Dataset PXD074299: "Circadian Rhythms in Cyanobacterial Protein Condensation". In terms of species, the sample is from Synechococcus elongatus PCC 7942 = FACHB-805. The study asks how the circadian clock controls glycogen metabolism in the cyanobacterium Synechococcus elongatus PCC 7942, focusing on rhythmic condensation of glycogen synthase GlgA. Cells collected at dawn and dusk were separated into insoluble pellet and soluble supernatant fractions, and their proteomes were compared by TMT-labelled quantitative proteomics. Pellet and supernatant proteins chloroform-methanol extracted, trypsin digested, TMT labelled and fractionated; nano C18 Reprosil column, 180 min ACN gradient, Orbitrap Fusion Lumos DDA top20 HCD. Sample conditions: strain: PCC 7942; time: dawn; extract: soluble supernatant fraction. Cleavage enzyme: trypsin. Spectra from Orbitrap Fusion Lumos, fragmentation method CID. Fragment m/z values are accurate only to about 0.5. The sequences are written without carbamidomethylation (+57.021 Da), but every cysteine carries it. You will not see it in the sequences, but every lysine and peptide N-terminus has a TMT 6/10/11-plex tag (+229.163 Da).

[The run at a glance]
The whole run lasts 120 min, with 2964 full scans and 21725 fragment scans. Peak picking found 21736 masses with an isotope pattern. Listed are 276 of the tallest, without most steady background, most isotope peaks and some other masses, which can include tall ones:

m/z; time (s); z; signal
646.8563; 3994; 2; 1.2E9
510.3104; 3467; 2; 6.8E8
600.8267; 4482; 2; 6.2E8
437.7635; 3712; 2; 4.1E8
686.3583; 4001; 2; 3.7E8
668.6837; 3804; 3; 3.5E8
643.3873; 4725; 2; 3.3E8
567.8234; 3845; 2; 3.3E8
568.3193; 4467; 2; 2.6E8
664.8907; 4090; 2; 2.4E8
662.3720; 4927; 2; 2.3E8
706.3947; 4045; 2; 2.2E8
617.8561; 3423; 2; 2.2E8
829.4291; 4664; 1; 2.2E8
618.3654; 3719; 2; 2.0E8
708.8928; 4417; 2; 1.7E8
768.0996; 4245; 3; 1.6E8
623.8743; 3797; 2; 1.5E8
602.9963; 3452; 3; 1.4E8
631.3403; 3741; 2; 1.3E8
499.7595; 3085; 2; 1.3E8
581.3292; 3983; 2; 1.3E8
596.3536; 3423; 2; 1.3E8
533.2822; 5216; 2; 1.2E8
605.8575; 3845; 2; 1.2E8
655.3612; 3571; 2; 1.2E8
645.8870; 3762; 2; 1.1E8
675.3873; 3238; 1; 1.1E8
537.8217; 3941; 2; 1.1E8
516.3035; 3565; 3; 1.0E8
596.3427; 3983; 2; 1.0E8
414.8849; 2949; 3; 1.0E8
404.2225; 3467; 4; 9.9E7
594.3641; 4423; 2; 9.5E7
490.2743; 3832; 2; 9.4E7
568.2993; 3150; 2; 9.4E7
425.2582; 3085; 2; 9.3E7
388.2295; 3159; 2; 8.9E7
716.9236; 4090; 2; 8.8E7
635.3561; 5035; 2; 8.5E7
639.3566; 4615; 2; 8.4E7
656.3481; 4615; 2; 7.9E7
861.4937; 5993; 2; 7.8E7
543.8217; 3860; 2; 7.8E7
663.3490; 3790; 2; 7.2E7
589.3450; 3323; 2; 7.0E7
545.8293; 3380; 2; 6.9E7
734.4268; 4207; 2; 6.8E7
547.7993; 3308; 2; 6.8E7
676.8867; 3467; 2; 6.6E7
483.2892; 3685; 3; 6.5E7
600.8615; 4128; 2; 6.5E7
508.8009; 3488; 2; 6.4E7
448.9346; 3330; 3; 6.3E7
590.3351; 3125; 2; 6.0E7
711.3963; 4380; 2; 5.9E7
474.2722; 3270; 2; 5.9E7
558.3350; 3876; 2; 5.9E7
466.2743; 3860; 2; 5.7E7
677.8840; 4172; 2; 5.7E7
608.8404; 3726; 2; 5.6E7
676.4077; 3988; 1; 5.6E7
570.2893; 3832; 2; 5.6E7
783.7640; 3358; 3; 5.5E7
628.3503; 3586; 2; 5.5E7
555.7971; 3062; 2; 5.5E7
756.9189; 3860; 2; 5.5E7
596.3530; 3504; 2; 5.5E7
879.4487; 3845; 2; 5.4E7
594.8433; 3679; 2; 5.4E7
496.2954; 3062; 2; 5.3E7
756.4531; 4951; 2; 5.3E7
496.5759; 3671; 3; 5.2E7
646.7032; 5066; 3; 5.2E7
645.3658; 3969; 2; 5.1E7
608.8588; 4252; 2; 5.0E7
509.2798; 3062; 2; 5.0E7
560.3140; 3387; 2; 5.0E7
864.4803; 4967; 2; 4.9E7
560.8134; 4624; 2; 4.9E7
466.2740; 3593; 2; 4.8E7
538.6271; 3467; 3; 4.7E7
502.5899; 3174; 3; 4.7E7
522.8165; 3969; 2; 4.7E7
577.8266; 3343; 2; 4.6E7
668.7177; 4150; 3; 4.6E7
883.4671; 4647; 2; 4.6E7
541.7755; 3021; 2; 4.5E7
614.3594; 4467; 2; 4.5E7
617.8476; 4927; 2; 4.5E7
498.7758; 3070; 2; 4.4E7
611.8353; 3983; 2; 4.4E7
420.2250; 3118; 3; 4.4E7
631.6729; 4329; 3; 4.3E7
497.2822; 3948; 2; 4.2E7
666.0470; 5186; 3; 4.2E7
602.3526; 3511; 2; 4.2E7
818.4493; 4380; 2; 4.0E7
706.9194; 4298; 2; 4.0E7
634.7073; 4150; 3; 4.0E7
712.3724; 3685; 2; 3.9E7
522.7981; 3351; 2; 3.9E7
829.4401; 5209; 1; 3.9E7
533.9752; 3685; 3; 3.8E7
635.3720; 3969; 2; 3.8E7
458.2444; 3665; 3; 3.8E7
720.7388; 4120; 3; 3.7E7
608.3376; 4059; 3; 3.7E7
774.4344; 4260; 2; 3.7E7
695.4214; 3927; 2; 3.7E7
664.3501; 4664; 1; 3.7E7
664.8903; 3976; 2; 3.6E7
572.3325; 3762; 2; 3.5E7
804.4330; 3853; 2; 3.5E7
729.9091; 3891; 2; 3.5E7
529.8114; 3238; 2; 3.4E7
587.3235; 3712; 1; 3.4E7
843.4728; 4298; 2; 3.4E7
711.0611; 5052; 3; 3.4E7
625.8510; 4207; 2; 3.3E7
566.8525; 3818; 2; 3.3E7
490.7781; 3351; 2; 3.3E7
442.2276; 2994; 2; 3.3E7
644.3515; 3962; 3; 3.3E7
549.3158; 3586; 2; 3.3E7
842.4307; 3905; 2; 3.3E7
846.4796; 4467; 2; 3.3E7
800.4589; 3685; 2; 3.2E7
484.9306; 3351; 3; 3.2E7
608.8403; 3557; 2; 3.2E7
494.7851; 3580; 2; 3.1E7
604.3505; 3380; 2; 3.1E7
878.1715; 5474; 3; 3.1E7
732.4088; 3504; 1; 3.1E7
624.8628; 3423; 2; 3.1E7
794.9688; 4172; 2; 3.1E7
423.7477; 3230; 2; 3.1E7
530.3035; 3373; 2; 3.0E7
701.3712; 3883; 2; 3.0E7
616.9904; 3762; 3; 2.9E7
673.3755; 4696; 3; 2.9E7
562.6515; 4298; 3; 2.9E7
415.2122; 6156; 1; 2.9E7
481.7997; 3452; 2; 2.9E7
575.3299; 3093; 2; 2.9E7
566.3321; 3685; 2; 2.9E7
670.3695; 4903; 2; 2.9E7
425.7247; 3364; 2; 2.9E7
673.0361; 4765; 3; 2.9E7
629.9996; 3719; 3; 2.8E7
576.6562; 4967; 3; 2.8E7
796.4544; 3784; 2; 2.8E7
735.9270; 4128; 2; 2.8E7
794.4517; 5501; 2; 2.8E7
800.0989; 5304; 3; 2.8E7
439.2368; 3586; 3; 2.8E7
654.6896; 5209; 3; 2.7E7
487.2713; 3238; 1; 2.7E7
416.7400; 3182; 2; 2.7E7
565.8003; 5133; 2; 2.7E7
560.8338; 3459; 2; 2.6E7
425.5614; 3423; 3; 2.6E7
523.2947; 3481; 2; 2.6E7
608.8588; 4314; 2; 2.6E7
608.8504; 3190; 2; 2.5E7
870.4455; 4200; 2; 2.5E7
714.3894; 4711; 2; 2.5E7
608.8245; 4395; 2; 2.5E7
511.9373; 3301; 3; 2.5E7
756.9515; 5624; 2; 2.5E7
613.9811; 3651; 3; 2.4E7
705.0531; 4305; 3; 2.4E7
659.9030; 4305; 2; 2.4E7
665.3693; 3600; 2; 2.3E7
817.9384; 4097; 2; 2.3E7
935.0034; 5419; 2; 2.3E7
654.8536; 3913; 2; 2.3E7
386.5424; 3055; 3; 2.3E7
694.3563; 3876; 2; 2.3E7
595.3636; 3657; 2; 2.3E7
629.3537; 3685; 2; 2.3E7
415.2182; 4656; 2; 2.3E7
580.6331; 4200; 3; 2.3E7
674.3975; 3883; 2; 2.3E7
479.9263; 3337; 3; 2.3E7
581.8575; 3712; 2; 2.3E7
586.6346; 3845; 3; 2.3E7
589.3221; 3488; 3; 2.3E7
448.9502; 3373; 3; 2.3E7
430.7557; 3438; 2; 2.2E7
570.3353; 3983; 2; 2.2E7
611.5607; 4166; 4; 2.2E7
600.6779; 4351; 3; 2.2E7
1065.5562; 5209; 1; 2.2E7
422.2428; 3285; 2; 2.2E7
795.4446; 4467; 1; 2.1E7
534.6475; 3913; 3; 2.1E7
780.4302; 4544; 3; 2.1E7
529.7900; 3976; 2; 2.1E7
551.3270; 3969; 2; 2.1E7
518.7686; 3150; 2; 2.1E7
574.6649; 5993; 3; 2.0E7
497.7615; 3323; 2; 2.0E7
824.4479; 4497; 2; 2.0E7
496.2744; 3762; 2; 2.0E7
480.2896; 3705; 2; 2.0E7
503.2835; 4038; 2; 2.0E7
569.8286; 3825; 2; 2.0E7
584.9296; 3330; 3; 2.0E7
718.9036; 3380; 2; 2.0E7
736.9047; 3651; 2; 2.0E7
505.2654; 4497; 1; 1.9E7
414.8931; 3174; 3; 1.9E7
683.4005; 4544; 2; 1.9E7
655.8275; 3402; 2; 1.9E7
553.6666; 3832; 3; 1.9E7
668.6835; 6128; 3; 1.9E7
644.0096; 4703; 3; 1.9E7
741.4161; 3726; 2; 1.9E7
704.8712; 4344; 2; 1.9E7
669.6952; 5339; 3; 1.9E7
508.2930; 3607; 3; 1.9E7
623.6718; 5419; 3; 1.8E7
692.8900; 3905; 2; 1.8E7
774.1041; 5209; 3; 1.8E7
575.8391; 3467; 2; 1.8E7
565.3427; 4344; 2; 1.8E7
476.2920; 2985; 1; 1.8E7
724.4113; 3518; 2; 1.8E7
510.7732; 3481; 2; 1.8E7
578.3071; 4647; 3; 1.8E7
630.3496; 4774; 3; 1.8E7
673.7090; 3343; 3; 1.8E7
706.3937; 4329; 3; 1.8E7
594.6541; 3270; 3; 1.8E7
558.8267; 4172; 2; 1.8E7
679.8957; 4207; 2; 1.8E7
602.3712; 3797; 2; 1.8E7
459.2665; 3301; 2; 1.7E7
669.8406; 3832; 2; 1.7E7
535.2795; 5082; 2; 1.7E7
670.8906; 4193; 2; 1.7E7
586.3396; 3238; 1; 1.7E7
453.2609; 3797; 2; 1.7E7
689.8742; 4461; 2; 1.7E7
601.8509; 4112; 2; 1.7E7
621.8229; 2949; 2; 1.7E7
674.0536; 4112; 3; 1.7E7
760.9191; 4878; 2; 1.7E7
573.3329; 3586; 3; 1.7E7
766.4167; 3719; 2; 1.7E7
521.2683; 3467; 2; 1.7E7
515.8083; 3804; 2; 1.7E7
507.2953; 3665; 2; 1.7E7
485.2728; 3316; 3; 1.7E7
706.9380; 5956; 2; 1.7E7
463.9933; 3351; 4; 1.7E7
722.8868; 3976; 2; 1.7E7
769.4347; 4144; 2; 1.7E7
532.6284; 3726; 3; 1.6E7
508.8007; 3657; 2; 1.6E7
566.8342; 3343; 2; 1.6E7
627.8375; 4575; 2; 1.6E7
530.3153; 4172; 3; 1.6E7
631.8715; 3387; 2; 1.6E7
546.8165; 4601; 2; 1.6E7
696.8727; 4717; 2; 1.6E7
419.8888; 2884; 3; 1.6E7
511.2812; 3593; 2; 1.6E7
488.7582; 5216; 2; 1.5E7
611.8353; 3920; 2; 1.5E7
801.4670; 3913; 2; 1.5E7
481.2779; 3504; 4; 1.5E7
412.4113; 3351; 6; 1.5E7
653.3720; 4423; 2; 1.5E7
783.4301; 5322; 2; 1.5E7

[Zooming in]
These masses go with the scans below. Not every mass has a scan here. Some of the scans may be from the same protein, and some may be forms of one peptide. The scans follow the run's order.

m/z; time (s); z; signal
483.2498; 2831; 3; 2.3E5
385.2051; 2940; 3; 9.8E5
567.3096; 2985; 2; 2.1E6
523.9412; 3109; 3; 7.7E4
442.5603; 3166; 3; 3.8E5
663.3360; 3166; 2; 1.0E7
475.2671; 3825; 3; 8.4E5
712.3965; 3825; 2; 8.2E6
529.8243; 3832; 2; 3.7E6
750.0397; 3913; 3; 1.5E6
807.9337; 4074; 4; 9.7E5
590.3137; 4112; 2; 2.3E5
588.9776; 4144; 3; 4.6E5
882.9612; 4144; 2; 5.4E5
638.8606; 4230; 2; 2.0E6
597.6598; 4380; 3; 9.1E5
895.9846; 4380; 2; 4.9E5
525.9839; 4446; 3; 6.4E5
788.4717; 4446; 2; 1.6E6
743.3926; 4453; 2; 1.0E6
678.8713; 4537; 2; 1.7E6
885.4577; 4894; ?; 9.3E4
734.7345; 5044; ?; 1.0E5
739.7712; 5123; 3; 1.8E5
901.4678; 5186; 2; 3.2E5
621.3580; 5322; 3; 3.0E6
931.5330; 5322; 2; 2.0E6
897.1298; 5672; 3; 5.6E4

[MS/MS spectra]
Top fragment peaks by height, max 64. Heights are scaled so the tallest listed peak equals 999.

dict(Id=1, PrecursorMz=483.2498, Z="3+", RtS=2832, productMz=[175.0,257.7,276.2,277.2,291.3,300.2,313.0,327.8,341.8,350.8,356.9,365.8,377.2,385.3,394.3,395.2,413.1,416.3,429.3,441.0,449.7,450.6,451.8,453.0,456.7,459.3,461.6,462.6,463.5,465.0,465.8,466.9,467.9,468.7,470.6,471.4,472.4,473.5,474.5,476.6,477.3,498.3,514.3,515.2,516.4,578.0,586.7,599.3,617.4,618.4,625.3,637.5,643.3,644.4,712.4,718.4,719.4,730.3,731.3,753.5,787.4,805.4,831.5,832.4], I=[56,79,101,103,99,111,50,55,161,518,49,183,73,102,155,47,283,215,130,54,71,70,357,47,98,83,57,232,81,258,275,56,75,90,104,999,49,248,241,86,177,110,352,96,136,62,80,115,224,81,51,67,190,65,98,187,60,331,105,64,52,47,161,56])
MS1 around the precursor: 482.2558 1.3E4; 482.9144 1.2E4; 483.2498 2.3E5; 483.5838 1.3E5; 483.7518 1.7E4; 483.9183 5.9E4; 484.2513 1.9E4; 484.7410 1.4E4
Ions assigned:
b(5)-H2O 2+: 350.8
y(4): 514.3
y(6): 730.3
y(3): 413.1
b(4): 617.4
y(7) 2+: 416.3
y(5): 643.3
b(5): 718.4
y(6) 2+: 365.8
precursor-H2O 3+: 477.3
y(7): 831.5
b(6)-H2O 2+: 394.3
b(3): 516.4
b(2): 429.3
b(4)-H2O: 599.3
b(3)-H2O: 498.3
y(6) 13C: 731.3
y(2): 276.2
y(6)-H2O: 712.4
y(4) 13C: 515.2
b(4) 13C: 618.4
y(4) 2+: 257.7
b(7) 2+: 467.9
b(10) 2+: 637.5
y(5) 13C: 644.4
b(5) 13C: 719.4
y(7) 13C: 832.4
y(1): 175.0
y(5)-H2O: 625.3
b(6): 805.4
Potential peptides:
- AQSTTSETHTR [near certain, 99%]

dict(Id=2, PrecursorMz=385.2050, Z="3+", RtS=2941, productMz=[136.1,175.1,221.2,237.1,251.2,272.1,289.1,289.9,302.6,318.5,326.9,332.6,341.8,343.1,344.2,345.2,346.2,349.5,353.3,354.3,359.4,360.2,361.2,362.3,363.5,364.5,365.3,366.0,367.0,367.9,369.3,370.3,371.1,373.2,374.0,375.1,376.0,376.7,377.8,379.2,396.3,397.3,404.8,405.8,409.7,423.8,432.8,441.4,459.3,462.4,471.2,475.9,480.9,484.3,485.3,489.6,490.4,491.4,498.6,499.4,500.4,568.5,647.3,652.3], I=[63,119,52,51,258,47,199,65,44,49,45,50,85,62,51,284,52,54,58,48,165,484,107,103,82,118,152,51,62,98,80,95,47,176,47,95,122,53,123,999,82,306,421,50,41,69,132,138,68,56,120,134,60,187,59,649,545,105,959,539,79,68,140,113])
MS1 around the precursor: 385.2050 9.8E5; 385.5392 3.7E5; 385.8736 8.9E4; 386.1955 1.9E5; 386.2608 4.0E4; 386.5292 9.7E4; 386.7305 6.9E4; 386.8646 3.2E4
Ions assigned:
precursor-H2O 3+: 379.2
b(6) 2+: 489.6
y(3): 360.2
y(6) 2+: 404.8
b(4) 2+: 397.3
b(1): 345.2
b(2) 2+: 251.2
y(2): 289.1
b(2)-NH3: 484.3
b(3)-NH3: 647.3
b(5) 2+: 432.8
y(4)-H2O: 471.2
y(1): 175.1
y(5): 652.3
y(3) 13C: 361.2
immonium Y: 136.1
b(2)-NH3 13C: 485.3
y(2)-NH3: 272.1
Potential peptides:
- DRYEANR picked at isotope +1 [very likely, 90%]

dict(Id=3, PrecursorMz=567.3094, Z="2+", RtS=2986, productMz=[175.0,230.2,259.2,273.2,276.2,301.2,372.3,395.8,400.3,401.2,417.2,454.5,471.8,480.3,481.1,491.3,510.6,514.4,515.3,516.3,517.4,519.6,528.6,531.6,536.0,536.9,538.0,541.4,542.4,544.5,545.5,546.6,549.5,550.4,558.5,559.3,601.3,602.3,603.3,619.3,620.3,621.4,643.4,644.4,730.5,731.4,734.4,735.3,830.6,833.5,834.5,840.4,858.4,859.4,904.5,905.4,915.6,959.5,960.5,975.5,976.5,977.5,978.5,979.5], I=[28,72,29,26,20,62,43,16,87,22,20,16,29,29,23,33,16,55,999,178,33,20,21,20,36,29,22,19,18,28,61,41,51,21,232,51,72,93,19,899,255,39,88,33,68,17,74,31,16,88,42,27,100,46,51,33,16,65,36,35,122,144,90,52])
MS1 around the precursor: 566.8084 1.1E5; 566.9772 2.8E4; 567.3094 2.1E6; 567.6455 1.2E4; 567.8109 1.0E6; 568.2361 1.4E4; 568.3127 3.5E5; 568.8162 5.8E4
Ions assigned:
b(3): 515.3
y(5): 619.3
y(5) 13C: 620.3
precursor-H2O 2+: 558.5
b(3) 13C: 516.3
b(6): 858.4
y(5)-NH3: 602.3
b(4): 643.4
y(7): 833.5
b(2): 400.3
y(6): 734.4
y(5)-H2O: 601.3
b(5): 730.5
b(7): 959.5
b(1): 301.2
b(6) 13C: 859.4
a(2): 372.3
y(7) 13C: 834.5
b(7) 13C: 960.5
y(4): 491.3
b(4) 13C: 644.4
y(6) 13C: 735.3
y(2)-NH3: 259.2
y(1): 175.0
b(6)-H2O: 840.4
a(1): 273.2
b(2) 13C: 401.2
y(2): 276.2
y(5)-NH3 13C: 603.3
b(5) 13C: 731.4
Potential peptides:
- AVDQSQTR [near certain, 99%]

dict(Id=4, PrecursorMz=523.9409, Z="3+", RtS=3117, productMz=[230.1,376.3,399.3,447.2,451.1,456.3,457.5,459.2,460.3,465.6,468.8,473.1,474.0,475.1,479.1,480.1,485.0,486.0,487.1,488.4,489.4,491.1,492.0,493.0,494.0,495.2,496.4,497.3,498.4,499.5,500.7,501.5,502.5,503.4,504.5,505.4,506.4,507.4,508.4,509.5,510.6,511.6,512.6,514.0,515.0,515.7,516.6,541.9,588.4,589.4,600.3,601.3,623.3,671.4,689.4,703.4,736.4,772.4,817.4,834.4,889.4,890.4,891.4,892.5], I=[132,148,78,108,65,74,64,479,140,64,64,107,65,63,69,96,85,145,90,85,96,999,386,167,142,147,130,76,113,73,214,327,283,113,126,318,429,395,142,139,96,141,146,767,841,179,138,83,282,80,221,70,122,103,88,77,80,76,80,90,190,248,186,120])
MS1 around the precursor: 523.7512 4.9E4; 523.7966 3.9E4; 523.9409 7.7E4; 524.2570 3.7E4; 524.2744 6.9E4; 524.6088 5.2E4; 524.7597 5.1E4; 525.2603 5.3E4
Ions assigned:
a(3): 501.5
b(4): 600.3
y(8) 2+: 486.0
y(5): 623.3
b(6): 834.4
y(6): 736.4
b(6)-NH3: 817.4
y(3): 399.3
b(4) 13C: 601.3
Potential peptides:
- ANNAYAISHSHR [very likely, 90%]

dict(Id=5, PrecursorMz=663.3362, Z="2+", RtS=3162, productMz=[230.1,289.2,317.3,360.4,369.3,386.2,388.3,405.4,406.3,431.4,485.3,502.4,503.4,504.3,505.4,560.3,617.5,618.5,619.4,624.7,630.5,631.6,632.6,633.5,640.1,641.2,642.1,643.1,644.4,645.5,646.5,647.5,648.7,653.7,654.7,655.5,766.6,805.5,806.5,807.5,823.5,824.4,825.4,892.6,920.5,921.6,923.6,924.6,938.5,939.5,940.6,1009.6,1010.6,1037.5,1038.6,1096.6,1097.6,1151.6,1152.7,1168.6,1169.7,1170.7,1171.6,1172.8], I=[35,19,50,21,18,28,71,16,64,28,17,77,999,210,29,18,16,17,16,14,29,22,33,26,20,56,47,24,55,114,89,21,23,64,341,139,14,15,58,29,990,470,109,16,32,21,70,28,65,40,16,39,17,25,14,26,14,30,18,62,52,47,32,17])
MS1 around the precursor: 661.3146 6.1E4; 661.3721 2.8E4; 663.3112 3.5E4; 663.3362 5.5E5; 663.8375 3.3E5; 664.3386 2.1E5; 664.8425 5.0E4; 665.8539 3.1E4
Ions assigned:
b(3): 503.4
y(7): 823.5
precursor-H2O 2+: 654.7
b(3) 13C: 504.3
y(4): 502.4
b(2): 388.3
b(7): 923.6
y(8): 938.5
b(5)-NH3: 644.4
b(1): 317.3
y(8) 13C: 939.5
y(8)-H2O: 920.5
b(9): 1151.6
b(7) 13C: 924.6
y(3)-NH3: 386.2
b(8): 1037.5
a(2): 360.4
y(8)-H2O 13C: 921.6
b(9) 13C: 1152.7
b(4): 560.3
b(8) 13C: 1038.6
Potential peptides:
- SAN[Deamidated]GTYVNNR [near certain, 99%]

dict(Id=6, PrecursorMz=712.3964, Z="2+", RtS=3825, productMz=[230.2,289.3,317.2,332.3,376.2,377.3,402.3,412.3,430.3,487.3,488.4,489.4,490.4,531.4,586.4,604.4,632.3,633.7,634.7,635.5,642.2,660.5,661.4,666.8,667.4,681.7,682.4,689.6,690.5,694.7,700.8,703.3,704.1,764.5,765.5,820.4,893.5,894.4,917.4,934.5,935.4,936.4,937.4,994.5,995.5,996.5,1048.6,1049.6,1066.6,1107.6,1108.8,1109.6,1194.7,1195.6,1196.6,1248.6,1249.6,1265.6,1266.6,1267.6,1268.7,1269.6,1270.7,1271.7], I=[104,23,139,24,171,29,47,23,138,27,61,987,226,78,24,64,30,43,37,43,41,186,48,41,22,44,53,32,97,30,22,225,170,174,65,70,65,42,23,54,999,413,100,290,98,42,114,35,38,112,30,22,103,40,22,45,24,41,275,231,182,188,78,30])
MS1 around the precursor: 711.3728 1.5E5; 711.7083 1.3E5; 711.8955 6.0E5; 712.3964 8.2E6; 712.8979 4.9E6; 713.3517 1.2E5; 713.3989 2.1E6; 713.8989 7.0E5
Ions assigned:
b(6): 935.4
y(2): 489.4
b(6) 13C: 936.4
y(6): 994.5
y(2) 13C: 490.4
precursor-H2O 2+: 703.3
b(4): 660.5
y(4): 764.5
y(1): 376.2
b(1): 317.2
b(2): 430.3
b(7): 1048.6
y(7): 1107.6
y(6) 13C: 995.5
b(3): 531.4
b(5): 820.4
y(5): 893.5
y(4) 13C: 765.5
y(3): 604.4
b(4) 13C: 661.4
a(2): 402.3
y(5) 13C: 894.4
b(7) 13C: 1049.6
y(7) 13C: 1108.8
y(1) 13C: 377.3
y(3)-H2O: 586.4
a(1): 289.3
b(2)-H2O: 412.3
b(6)-H2O: 917.4
Potential peptides:
- SITECDLK [near certain, 99%]

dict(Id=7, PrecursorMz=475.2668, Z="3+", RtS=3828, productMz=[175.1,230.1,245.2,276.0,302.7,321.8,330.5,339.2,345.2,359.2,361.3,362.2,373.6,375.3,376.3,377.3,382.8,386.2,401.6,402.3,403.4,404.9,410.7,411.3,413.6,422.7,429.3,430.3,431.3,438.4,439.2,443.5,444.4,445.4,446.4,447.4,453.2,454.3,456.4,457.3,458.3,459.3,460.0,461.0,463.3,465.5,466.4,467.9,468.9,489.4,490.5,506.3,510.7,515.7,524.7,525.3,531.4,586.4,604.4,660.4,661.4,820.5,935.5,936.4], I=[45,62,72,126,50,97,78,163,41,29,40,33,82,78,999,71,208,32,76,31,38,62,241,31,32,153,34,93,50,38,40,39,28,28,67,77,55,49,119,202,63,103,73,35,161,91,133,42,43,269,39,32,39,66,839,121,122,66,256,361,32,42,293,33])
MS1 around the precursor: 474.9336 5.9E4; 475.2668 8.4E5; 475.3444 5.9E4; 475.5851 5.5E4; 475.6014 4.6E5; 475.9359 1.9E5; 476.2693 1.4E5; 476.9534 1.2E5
Same neutral mass as scan 6, at another charge and at about the same time. Shared peaks include scan 6's b(2), b(3), b(4), b(5), b(6), y(1), y(2) and y(3).
Ions assigned:
y(1): 376.3
b(7) 2+: 524.7
b(4): 660.4
b(6): 935.5
y(2): 489.4
y(3): 604.4
b(5) 2+: 410.7
y(4) 2+: 382.8
b(3): 531.4
b(6)-H2O 2+: 459.3
b(4)-H2O 2+: 321.8
b(2): 430.3
y(5) 2+: 447.4
y(1) 13C: 377.3
y(3)-H2O: 586.4
y(3) 2+: 302.7
b(5): 820.5
y(2) 13C: 490.5
b(6) 13C: 936.4
b(4) 13C: 661.4
a(2): 402.3
y(1)-NH3: 359.2
Potential peptides:
- SITECDLK [near certain, 99%]

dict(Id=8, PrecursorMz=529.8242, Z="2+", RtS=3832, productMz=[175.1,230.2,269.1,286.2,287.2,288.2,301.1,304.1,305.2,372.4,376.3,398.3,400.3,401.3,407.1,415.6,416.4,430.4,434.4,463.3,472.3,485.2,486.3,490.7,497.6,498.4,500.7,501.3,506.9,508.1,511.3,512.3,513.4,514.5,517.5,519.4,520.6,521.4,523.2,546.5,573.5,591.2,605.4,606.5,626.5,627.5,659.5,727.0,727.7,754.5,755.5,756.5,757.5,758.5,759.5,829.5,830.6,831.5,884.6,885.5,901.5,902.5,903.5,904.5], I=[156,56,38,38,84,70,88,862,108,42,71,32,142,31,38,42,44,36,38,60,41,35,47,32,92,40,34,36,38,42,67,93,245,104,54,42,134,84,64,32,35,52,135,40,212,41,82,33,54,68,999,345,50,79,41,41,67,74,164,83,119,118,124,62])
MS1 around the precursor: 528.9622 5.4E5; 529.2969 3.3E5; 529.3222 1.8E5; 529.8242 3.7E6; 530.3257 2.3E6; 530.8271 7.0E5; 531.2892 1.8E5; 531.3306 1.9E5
Ions assigned:
b(5): 755.5
y(2): 304.1
b(5) 13C: 756.5
b(3): 513.4
b(4): 626.5
b(6): 884.6
y(1): 175.1
b(2): 400.3
b(3) 13C: 514.5
b(1): 301.1
y(2)-NH3: 287.2
b(6) 13C: 885.5
y(5): 659.5
y(6): 758.5
a(2): 372.4
y(6) 13C: 759.5
b(4) 13C: 627.5
y(2)-H2O: 286.2
b(2) 13C: 401.3
Potential peptides:
- AVILEER [near certain, 99%]

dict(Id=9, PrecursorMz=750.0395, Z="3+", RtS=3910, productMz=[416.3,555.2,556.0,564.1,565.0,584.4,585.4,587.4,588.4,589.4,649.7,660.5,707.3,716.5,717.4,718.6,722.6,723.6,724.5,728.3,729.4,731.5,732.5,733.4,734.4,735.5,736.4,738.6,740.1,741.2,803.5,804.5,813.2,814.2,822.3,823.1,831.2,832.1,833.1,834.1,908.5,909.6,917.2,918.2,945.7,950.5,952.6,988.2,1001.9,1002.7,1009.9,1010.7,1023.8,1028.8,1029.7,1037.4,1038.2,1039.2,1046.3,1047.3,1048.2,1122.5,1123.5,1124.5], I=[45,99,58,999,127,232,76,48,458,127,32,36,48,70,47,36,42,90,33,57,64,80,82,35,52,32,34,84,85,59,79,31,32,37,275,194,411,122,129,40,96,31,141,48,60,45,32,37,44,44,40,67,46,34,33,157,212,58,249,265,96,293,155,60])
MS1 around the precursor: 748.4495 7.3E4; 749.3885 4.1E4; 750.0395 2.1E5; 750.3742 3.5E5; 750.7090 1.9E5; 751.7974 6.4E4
Ions assigned:
y(10) 2+: 564.1
b(3): 588.4
y(15) 2+: 831.2
b(8): 1122.5
y(5): 584.4
b(17) 2+: 1037.4
b(8) 13C: 1123.5
y(17) 2+: 917.2
b(13) 2+: 833.1
b(3) 13C: 589.4
y(13) 2+: 723.6
b(5): 803.5
y(5) 13C: 585.4
b(4): 716.5
b(15) 2+: 945.7
b(6): 950.5
b(1): 416.3
b(5) 13C: 804.5
Potential peptides:
- WGDQSFGDNSGQRPQLAR [near certain, 99%]

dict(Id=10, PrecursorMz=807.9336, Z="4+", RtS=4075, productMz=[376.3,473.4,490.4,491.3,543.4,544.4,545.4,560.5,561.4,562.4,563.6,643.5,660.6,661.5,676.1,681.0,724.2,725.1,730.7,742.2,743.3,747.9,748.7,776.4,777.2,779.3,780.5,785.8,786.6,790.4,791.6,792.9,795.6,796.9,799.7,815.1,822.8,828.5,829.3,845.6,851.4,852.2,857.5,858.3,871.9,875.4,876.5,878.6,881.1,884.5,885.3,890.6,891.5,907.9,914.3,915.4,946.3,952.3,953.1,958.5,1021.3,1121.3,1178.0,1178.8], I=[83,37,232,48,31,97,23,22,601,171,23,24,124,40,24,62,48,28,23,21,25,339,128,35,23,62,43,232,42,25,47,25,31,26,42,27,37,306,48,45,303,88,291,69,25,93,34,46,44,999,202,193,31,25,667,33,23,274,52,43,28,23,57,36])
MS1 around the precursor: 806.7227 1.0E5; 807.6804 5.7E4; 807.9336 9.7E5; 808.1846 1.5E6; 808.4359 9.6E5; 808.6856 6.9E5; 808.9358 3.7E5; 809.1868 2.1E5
Ions assigned:
y(15)-H2O 2+ or b(23)-H2O 3+: 884.5
y(3): 561.4
b(19) 3+: 747.9
b(21) 3+: 828.5
b(22) 3+ or y(6)-H2O: 857.5
b(20) 3+: 785.8
y(2): 490.4
b(23) 3+ or y(23)-H2O 3+: 890.6
y(3) 13C: 562.4
y(4): 660.6
b(8) 2+ or y(3)-NH3: 544.4
y(6) or b(6)-H2O: 875.4
y(1): 376.3
y(2) 13C: 491.3
y(4) 13C: 661.5
y(2)-NH3: 473.4
b(17) 2+: 1021.3
b(19) 2+: 1121.3
Potential peptides:
- QALVDHGHQVELANNGQEALQSVANK [near certain, 99%]

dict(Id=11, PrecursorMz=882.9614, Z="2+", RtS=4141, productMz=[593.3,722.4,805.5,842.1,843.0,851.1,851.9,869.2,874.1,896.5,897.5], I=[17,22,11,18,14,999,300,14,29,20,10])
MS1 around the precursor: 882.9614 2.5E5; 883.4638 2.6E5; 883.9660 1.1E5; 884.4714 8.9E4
Ions assigned:
precursor-H2O 2+: 874.1
b(4): 722.4
y(8): 896.5
y(8) 13C: 897.5
Potential peptides:
- SFEEM[Oxidation]PQAIQALR [very likely, 90%]

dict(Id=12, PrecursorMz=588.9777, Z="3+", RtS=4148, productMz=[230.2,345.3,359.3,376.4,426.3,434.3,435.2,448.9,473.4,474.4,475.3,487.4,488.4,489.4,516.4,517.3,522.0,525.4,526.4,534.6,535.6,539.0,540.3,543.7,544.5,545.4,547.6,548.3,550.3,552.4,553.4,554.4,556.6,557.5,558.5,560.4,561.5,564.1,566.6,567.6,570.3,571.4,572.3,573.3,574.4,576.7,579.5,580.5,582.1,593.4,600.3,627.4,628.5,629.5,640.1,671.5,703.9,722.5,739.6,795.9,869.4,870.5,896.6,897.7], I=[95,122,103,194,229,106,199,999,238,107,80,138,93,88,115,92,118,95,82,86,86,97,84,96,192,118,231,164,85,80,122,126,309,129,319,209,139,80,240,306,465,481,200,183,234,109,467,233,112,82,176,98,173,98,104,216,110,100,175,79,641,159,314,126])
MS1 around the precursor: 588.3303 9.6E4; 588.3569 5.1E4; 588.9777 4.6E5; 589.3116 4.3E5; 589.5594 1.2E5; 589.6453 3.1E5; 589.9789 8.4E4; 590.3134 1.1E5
Ions assigned:
y(8) 2+: 448.9
b(5): 869.4
y(8): 896.6
y(6): 671.5
y(5): 600.3
b(11) 2+: 739.6
b(5) 13C: 870.5
y(4): 487.4
y(8) 13C: 897.7
b(10) 2+: 703.9
b(9) 2+: 640.1
y(3): 359.3
b(4): 722.5
b(3): 593.4
b(12) 2+: 795.9
Potential peptides:
- SFEEM[Oxidation]PQAIQALR [near certain, 99%]

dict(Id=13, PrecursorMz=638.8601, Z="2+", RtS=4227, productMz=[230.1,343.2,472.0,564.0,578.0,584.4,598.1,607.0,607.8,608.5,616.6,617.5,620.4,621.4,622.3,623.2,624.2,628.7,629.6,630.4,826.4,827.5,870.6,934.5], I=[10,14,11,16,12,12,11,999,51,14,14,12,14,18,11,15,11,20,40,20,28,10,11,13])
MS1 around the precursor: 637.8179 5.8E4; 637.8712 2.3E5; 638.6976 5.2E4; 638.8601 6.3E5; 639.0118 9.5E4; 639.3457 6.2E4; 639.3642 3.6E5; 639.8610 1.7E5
Ions assigned:
b(5): 826.4
b(5) 13C: 827.5
Potential peptides:
- ILQLEM[Oxidation]ER [very likely, 90%]

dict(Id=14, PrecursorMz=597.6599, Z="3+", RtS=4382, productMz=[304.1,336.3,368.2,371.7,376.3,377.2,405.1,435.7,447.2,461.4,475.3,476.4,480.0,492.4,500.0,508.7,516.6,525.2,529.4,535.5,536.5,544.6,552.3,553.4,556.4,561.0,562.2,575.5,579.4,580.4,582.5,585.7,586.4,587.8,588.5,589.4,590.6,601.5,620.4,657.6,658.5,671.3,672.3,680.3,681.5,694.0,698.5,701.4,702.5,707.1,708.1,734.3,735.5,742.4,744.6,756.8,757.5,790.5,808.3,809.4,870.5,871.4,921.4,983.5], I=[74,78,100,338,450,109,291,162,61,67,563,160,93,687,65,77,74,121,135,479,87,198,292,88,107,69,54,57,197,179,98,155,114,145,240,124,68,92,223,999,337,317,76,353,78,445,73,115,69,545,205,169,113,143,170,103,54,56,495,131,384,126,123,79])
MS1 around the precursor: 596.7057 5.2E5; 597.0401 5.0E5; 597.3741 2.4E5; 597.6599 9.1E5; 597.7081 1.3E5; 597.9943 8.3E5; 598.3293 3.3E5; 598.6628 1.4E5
Ions assigned:
b(8) 2+: 492.4
y(6): 808.3
b(11) 2+: 694.0
b(7): 870.5
y(5): 680.3
b(5): 671.3
y(4): 552.3
y(3): 405.1
b(10) 2+: 620.4
b(12) 2+: 744.6
b(7) 2+: 435.7
b(6): 742.4
y(6) 13C: 809.4
b(7) 13C: 871.4
y(7): 921.4
y(8) 2+: 525.2
b(9) 2+: 556.4
y(4) 13C: 553.4
b(8): 983.5
y(5) 13C: 681.5
b(5) 13C: 672.3
y(2): 304.1
y(9) 2+: 561.0
y(7) 2+: 461.4
Potential peptides:
- AGLEAAQLQQFTER [near certain, 99%]

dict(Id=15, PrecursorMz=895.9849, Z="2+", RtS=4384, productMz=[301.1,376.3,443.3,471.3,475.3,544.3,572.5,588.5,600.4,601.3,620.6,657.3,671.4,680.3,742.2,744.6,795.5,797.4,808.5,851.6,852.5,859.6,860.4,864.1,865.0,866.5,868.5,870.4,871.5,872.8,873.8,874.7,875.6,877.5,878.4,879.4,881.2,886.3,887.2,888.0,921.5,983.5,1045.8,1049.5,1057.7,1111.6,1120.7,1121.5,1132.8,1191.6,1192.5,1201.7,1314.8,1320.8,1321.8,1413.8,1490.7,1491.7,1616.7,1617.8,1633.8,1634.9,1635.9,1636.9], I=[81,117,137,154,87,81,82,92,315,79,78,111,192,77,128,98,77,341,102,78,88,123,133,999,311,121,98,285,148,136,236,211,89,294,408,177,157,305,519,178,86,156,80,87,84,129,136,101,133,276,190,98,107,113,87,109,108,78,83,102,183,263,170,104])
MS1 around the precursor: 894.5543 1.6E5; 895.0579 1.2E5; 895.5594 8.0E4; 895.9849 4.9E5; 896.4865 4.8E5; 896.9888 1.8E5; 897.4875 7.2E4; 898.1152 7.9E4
The same neutral mass as scan 14, at another charge and at about the same time. The peaks in common include that scan's b(5), b(7), b(8), y(5), y(6) and y(7).
Ions assigned:
precursor-H2O 2+: 887.2
b(4): 600.4
b(7): 870.4
y(10): 1191.6
b(5): 671.4
y(10) 13C: 1192.5
b(8): 983.5
b(3): 471.3
b(7) 13C: 871.5
a(3): 443.3
b(9): 1111.6
y(11): 1320.8
y(13): 1490.7
y(6): 808.5
b(7)-H2O: 852.5
y(8): 1049.5
y(11) 13C: 1321.8
y(7): 921.5
b(1): 301.1
b(4) 13C: 601.3
y(13) 13C: 1491.7
y(5): 680.3
Potential peptides:
- AGLEAAQLQQFTER [near certain, 99%]

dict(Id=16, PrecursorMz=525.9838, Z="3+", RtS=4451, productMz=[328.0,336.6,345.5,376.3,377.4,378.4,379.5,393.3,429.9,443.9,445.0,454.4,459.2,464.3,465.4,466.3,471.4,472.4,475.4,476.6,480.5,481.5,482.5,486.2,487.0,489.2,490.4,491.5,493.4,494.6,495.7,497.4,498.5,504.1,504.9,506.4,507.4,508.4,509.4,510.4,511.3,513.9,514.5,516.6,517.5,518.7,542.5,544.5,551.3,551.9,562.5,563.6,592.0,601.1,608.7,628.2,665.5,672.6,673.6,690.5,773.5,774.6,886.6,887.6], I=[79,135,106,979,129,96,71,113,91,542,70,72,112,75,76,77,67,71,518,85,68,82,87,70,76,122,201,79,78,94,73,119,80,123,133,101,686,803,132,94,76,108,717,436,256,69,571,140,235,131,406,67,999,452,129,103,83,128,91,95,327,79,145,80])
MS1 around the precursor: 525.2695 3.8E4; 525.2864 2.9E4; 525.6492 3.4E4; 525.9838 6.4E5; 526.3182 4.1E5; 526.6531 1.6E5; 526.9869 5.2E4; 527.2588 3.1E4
Ions assigned:
b(9)-H2O 2+: 592.0
y(1): 376.3
b(8)-H2O 2+: 542.5
b(6) 2+: 443.9
y(2): 475.4
b(9) 2+: 601.1
y(3): 562.5
b(5): 773.5
b(8) 2+: 551.3
b(6): 886.6
y(3)-H2O: 544.5
y(1) 13C: 377.4
y(4): 690.5
y(2) 13C: 476.6
b(6) 13C: 887.6
b(5) 13C: 774.6
y(3) 13C: 563.6
Potential peptides:
- DVITDIQSVK [near certain, 99%]

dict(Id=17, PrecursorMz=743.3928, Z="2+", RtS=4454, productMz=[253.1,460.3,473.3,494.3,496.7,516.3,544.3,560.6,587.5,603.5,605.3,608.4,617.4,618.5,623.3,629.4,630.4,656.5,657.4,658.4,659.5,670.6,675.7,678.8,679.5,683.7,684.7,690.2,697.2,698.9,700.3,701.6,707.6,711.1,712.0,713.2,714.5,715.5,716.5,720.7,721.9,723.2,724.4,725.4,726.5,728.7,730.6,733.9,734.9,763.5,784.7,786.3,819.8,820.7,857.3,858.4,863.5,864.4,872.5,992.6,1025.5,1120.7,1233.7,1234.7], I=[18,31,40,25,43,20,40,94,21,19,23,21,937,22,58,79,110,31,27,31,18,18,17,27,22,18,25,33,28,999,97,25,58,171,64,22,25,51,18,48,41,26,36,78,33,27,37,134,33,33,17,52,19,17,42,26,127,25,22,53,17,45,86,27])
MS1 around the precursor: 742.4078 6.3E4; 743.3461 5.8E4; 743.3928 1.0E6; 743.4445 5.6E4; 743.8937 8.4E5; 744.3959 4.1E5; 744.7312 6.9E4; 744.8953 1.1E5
Ions assigned:
precursor-H2O 2+: 733.9
b(6): 863.5
b(5): 700.3
b(9): 1233.7
b(4): 629.4
y(5): 623.3
b(7): 992.6
y(6): 786.3
b(8): 1120.7
y(7): 857.3
b(9) 13C: 1234.7
y(7) 13C: 858.4
y(4): 494.3
b(6) 13C: 864.4
y(5)-H2O: 605.3
b(3): 516.3
y(2): 253.1
Potential peptides:
- QSAIAYEQLYA [near certain, 99%]

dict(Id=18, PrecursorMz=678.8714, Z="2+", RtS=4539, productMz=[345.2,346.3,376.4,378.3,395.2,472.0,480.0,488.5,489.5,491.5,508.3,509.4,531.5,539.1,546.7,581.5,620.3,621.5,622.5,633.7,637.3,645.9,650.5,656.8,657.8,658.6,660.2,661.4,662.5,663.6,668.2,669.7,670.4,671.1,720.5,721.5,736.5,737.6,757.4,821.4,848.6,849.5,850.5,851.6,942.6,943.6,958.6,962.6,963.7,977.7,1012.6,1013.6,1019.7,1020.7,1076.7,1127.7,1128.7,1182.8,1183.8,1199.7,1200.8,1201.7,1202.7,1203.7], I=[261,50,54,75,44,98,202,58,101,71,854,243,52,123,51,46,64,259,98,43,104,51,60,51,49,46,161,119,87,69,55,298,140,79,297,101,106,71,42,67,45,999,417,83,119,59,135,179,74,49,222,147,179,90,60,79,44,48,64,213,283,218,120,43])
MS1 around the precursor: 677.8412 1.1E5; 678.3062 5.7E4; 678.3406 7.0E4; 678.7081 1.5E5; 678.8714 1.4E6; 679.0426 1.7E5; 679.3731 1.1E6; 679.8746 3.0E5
Ions assigned:
y(7): 849.5
y(4) or b(2): 508.3
y(7) 13C: 850.5
b(4): 720.5
b(1): 345.2
b(3): 621.5
y(8): 1012.6
b(7): 1019.7
b(6): 962.6
y(8) 13C: 1013.6
y(6): 736.5
b(4) 13C: 721.5
b(3) 13C: 622.5
b(7) 13C: 1020.7
y(3)-NH3: 378.3
b(6) 13C: 963.7
y(5)-NH3: 620.3
b(8): 1182.8
y(3): 395.2
Potential peptides:
- DYLVEIGYR [near certain, 99%]

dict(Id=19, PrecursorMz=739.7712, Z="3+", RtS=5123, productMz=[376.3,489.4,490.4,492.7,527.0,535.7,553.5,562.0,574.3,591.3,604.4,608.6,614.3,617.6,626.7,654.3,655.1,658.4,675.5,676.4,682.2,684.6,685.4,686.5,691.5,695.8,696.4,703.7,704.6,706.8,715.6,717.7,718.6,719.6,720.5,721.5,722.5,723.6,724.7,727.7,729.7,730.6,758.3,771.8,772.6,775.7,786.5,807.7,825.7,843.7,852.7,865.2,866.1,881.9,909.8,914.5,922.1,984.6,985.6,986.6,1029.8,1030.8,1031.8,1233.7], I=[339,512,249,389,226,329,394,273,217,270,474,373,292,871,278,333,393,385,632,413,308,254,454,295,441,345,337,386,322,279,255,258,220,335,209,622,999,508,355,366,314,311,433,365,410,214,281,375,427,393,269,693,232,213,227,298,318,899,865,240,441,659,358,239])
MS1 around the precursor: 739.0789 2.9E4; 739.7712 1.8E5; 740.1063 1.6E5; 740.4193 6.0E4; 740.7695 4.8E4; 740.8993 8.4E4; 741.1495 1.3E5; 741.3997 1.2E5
Ions assigned: none
Potential peptides: no reliable match

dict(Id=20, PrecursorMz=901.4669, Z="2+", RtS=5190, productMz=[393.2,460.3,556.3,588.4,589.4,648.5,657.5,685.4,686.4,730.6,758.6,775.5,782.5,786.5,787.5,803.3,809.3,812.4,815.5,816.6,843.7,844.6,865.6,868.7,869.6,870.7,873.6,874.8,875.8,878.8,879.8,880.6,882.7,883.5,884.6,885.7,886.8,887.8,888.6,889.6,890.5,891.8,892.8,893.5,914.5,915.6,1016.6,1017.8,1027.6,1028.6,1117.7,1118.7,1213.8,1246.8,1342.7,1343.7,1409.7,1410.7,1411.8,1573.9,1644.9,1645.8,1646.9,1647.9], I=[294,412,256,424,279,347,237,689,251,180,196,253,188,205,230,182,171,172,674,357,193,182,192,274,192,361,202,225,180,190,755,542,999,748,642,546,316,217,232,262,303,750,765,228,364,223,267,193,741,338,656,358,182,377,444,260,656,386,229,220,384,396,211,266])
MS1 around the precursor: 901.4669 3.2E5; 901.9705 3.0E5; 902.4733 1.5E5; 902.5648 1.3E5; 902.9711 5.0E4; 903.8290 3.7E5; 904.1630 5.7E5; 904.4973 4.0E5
Ions assigned:
precursor-H2O 2+: 892.8
b(6): 1027.6
b(3): 685.4
y(9): 1117.7
y(11): 1409.7
b(8): 1342.7
y(4): 460.3
y(11) 13C: 1410.7
y(10): 1246.8
b(5): 914.5
y(9) 13C: 1118.7
b(6) 13C: 1028.6
b(1): 393.2
y(5): 589.4
y(8): 1016.6
b(8) 13C: 1343.7
b(2): 556.3
y(6): 775.5
b(3) 13C: 686.4
a(3): 657.5
y(7): 888.6
b(5) 13C: 915.6
b(4): 786.5
Potential peptides:
- YYETQLWELATR [near certain, 99%]

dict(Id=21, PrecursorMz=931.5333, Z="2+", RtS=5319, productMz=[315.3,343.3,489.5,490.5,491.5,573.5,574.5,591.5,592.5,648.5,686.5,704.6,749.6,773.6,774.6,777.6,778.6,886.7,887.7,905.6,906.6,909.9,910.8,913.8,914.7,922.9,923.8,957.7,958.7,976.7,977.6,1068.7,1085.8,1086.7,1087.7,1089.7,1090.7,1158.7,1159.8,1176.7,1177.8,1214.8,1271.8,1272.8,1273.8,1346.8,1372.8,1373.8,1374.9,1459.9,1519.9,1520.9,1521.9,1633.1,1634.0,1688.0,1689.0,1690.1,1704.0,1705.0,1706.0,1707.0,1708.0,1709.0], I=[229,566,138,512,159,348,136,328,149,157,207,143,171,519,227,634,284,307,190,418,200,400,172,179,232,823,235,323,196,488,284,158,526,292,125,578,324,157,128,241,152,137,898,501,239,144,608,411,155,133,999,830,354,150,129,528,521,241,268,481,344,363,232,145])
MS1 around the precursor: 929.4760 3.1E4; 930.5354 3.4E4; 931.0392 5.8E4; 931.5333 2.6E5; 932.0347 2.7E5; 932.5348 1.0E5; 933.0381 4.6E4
Ions assigned:
y(14): 1519.9
y(12): 1271.8
y(14) 13C: 1520.9
precursor-H2O 2+: 922.9
b(5): 777.6
y(13): 1372.8
b(8): 1089.7
b(1): 343.3
b(14): 1688.0
y(10): 1085.8
b(14) 13C: 1689.0
y(7): 773.6
b(2): 490.5
y(12) 13C: 1272.8
b(7): 976.7
b(6): 905.6
y(13) 13C: 1373.8
y(5): 573.5
b(3): 591.5
b(8) 13C: 1090.7
y(9): 957.7
y(8): 886.7
y(10) 13C: 1086.7
b(7) 13C: 977.6
b(5) 13C: 778.6
b(9): 1176.7
a(1): 315.3
y(7) 13C: 774.6
y(6): 686.5
b(6) 13C: 906.6
a(5): 749.6
b(2) 13C: 491.5
y(10)-NH3: 1068.7
b(9)-H2O: 1158.7
b(4): 648.5
b(9) 13C: 1177.8
b(3) 13C: 592.5
b(11): 1346.8
y(11): 1214.8
y(5) 13C: 574.5
b(12): 1459.9
Potential peptides:
- IFTGEQALSLGLIDR [near certain, 99%]

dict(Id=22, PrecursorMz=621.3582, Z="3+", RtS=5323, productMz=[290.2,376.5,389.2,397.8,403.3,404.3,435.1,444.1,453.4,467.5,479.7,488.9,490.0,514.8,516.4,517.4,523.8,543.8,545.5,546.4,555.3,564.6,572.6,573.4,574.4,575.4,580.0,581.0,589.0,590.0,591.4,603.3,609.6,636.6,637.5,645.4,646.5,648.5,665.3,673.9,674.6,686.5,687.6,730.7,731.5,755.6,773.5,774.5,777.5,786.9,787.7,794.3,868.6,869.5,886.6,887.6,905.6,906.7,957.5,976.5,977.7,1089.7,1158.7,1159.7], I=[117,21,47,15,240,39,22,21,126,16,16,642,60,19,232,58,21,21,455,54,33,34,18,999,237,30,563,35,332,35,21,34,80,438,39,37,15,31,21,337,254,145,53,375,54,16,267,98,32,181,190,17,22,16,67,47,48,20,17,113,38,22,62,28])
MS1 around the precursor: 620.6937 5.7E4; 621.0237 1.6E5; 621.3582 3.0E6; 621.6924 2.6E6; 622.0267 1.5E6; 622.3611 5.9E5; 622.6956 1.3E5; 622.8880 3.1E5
Same neutral mass as scan 21, at another charge and at about the same time. Shared peaks include that scan's b(6), b(7), b(8), y(5), y(6), y(7), y(8) and y(9).
Ions assigned:
y(5): 573.4
b(7) 2+: 488.9
b(9)-H2O 2+: 580.0
b(8) 2+: 545.5
y(12) 2+: 636.6
b(12) 2+: 730.7
b(11) 2+: 673.9
b(9) 2+: 589.0
y(7): 773.5
y(3): 403.3
y(5) 13C: 574.4
y(4): 516.4
b(13) 2+: 786.9
y(6): 686.5
b(6) 2+: 453.4
y(2): 290.2
b(7): 976.5
y(7) 13C: 774.5
y(8): 886.6
b(9)-H2O: 1158.7
y(4) 13C: 517.4
y(6) 13C: 687.6
b(6): 905.6
y(3) 13C: 404.3
b(7) 13C: 977.7
b(10) 2+: 645.4
y(5)-H2O: 555.3
b(5): 777.5
b(4): 648.5
y(8)-H2O: 868.6
b(8): 1089.7
b(3): 591.4
y(8) 2+: 444.1
b(6) 13C: 906.7
y(9): 957.5
Potential peptides:
- IFTGEQALSLGLIDR [near certain, 99%]

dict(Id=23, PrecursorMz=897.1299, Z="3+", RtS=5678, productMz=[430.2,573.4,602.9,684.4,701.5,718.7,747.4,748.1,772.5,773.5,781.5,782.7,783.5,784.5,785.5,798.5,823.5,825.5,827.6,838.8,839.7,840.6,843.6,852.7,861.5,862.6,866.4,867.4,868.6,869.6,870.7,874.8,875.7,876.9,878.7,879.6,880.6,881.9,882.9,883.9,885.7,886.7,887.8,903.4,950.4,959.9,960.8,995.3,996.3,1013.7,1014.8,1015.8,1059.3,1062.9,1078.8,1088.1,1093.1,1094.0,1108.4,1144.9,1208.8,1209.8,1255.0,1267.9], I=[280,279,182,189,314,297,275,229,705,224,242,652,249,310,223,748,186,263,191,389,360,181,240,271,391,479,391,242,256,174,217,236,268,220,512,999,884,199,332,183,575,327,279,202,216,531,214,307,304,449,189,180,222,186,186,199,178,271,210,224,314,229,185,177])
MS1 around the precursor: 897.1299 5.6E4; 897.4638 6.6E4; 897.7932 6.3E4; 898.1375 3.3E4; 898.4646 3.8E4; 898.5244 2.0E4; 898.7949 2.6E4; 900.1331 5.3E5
Ions assigned:
y(7): 772.5
b(12) 2+: 782.7
y(8): 885.7
b(15) 2+: 959.9
y(9): 1013.7
b(13) 2+: 838.8
y(8) 13C: 886.7
y(6): 701.5
b(20) 2+: 1208.8
b(16) 2+: 995.3
b(10) 2+: 718.7
y(5): 573.4
y(8)-NH3: 868.6
y(7) 13C: 773.5
b(17) 2+: 1059.3
b(14) 2+: 903.4
y(6)-NH3: 684.4
y(9) 13C: 1014.8
b(18)-H2O 2+: 1078.8
b(8) 2+: 602.9
y(20) 2+: 1093.1
y(8)-NH3 13C: 869.6
Potential peptides:
- CDRPFEAVACGALQLAQGLEVR [near certain, 99%]

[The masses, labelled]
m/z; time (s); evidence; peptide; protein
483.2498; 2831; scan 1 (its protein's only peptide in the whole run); AQSTTSETHTR; fbp (rests on one peptide)
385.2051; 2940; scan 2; DRYEANR picked at isotope +1; DEAD/DEAH box helicase-like (Q31PC4)
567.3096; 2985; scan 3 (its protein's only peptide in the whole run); AVDQSQTR; Deoxyribodipyrimidine photolyase-related protein (Q31P18) (rests on one peptide)
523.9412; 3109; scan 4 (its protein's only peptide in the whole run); ANNAYAISHSHR; rpmB (rests on one peptide)
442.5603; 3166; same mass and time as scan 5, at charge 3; SAN[Deamidated]GTYVNNR; FHA domain containing protein (Q31QS2)
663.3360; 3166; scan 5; SAN[Deamidated]GTYVNNR; FHA domain containing protein (Q31QS2)
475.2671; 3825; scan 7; SITECDLK; FHA domain containing protein (Q31QS2)
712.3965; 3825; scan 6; SITECDLK; FHA domain containing protein (Q31QS2)
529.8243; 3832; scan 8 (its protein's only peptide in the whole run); AVILEER; Zinc protease protein (Q31RB1) (rests on one peptide)
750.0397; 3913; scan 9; WGDQSFGDNSGQRPQLAR; DnaK protein-like (Q31S26)
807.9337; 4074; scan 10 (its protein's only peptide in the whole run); QALVDHGHQVELANNGQEALQSVANK; cheY (rests on one peptide)
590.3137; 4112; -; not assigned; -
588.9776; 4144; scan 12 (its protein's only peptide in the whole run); SFEEM[Oxidation]PQAIQALR; sepF (rests on one peptide)
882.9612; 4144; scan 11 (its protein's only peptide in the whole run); SFEEM[Oxidation]PQAIQALR; sepF (rests on one peptide)
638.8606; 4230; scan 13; ILQLEM[Oxidation]ER; clpB1
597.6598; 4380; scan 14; AGLEAAQLQQFTER; clpB1
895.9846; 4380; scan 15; AGLEAAQLQQFTER; clpB1
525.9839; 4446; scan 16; DVITDIQSVK; clpB1
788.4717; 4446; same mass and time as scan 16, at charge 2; DVITDIQSVK; clpB1
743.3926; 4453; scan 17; QSAIAYEQLYA; glgA
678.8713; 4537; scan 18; DYLVEIGYR; Rho termination factor-like N-terminal domain-containing protein (Q31PL8)
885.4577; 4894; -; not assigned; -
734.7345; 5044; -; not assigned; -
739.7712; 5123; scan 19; not assigned; -
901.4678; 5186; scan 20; YYETQLWELATR; glgA
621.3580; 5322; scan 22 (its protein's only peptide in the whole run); IFTGEQALSLGLIDR; Signal peptide peptidase A. Serine peptidase. MEROPS family S49 (Q31LX3) (rests on one peptide)
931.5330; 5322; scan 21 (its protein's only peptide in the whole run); IFTGEQALSLGLIDR; Signal peptide peptidase A. Serine peptidase. MEROPS family S49 (Q31LX3) (rests on one peptide)
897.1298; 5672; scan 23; CDRPFEAVACGALQLAQGLEVR; DnaK protein-like (Q31S26)

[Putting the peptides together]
- Scans 5, 6 and 7: 2 peptides of FHA domain containing protein (Synpcc7942_0565, Q31QS2). These scans cover residues 158-175 of its 220 residues.
- Scans 9 and 23: 2 peptides of DnaK protein-like (Synpcc7942_0111, Q31S26). These scans cover residues 210-227 and 364-385 of its 531 residues.
- Scans 13, 14, 15 and 16: 3 peptides of Chaperone protein ClpB 1 (clpB1, P53533). These scans cover residues 55-68, 421-428 and 469-478 of its 874 residues.
- Scans 17 and 20: 2 peptides of Glycogen synthase (glgA, Q935Y7). These scans cover residues 314-325 and 442-452 of its 465 residues.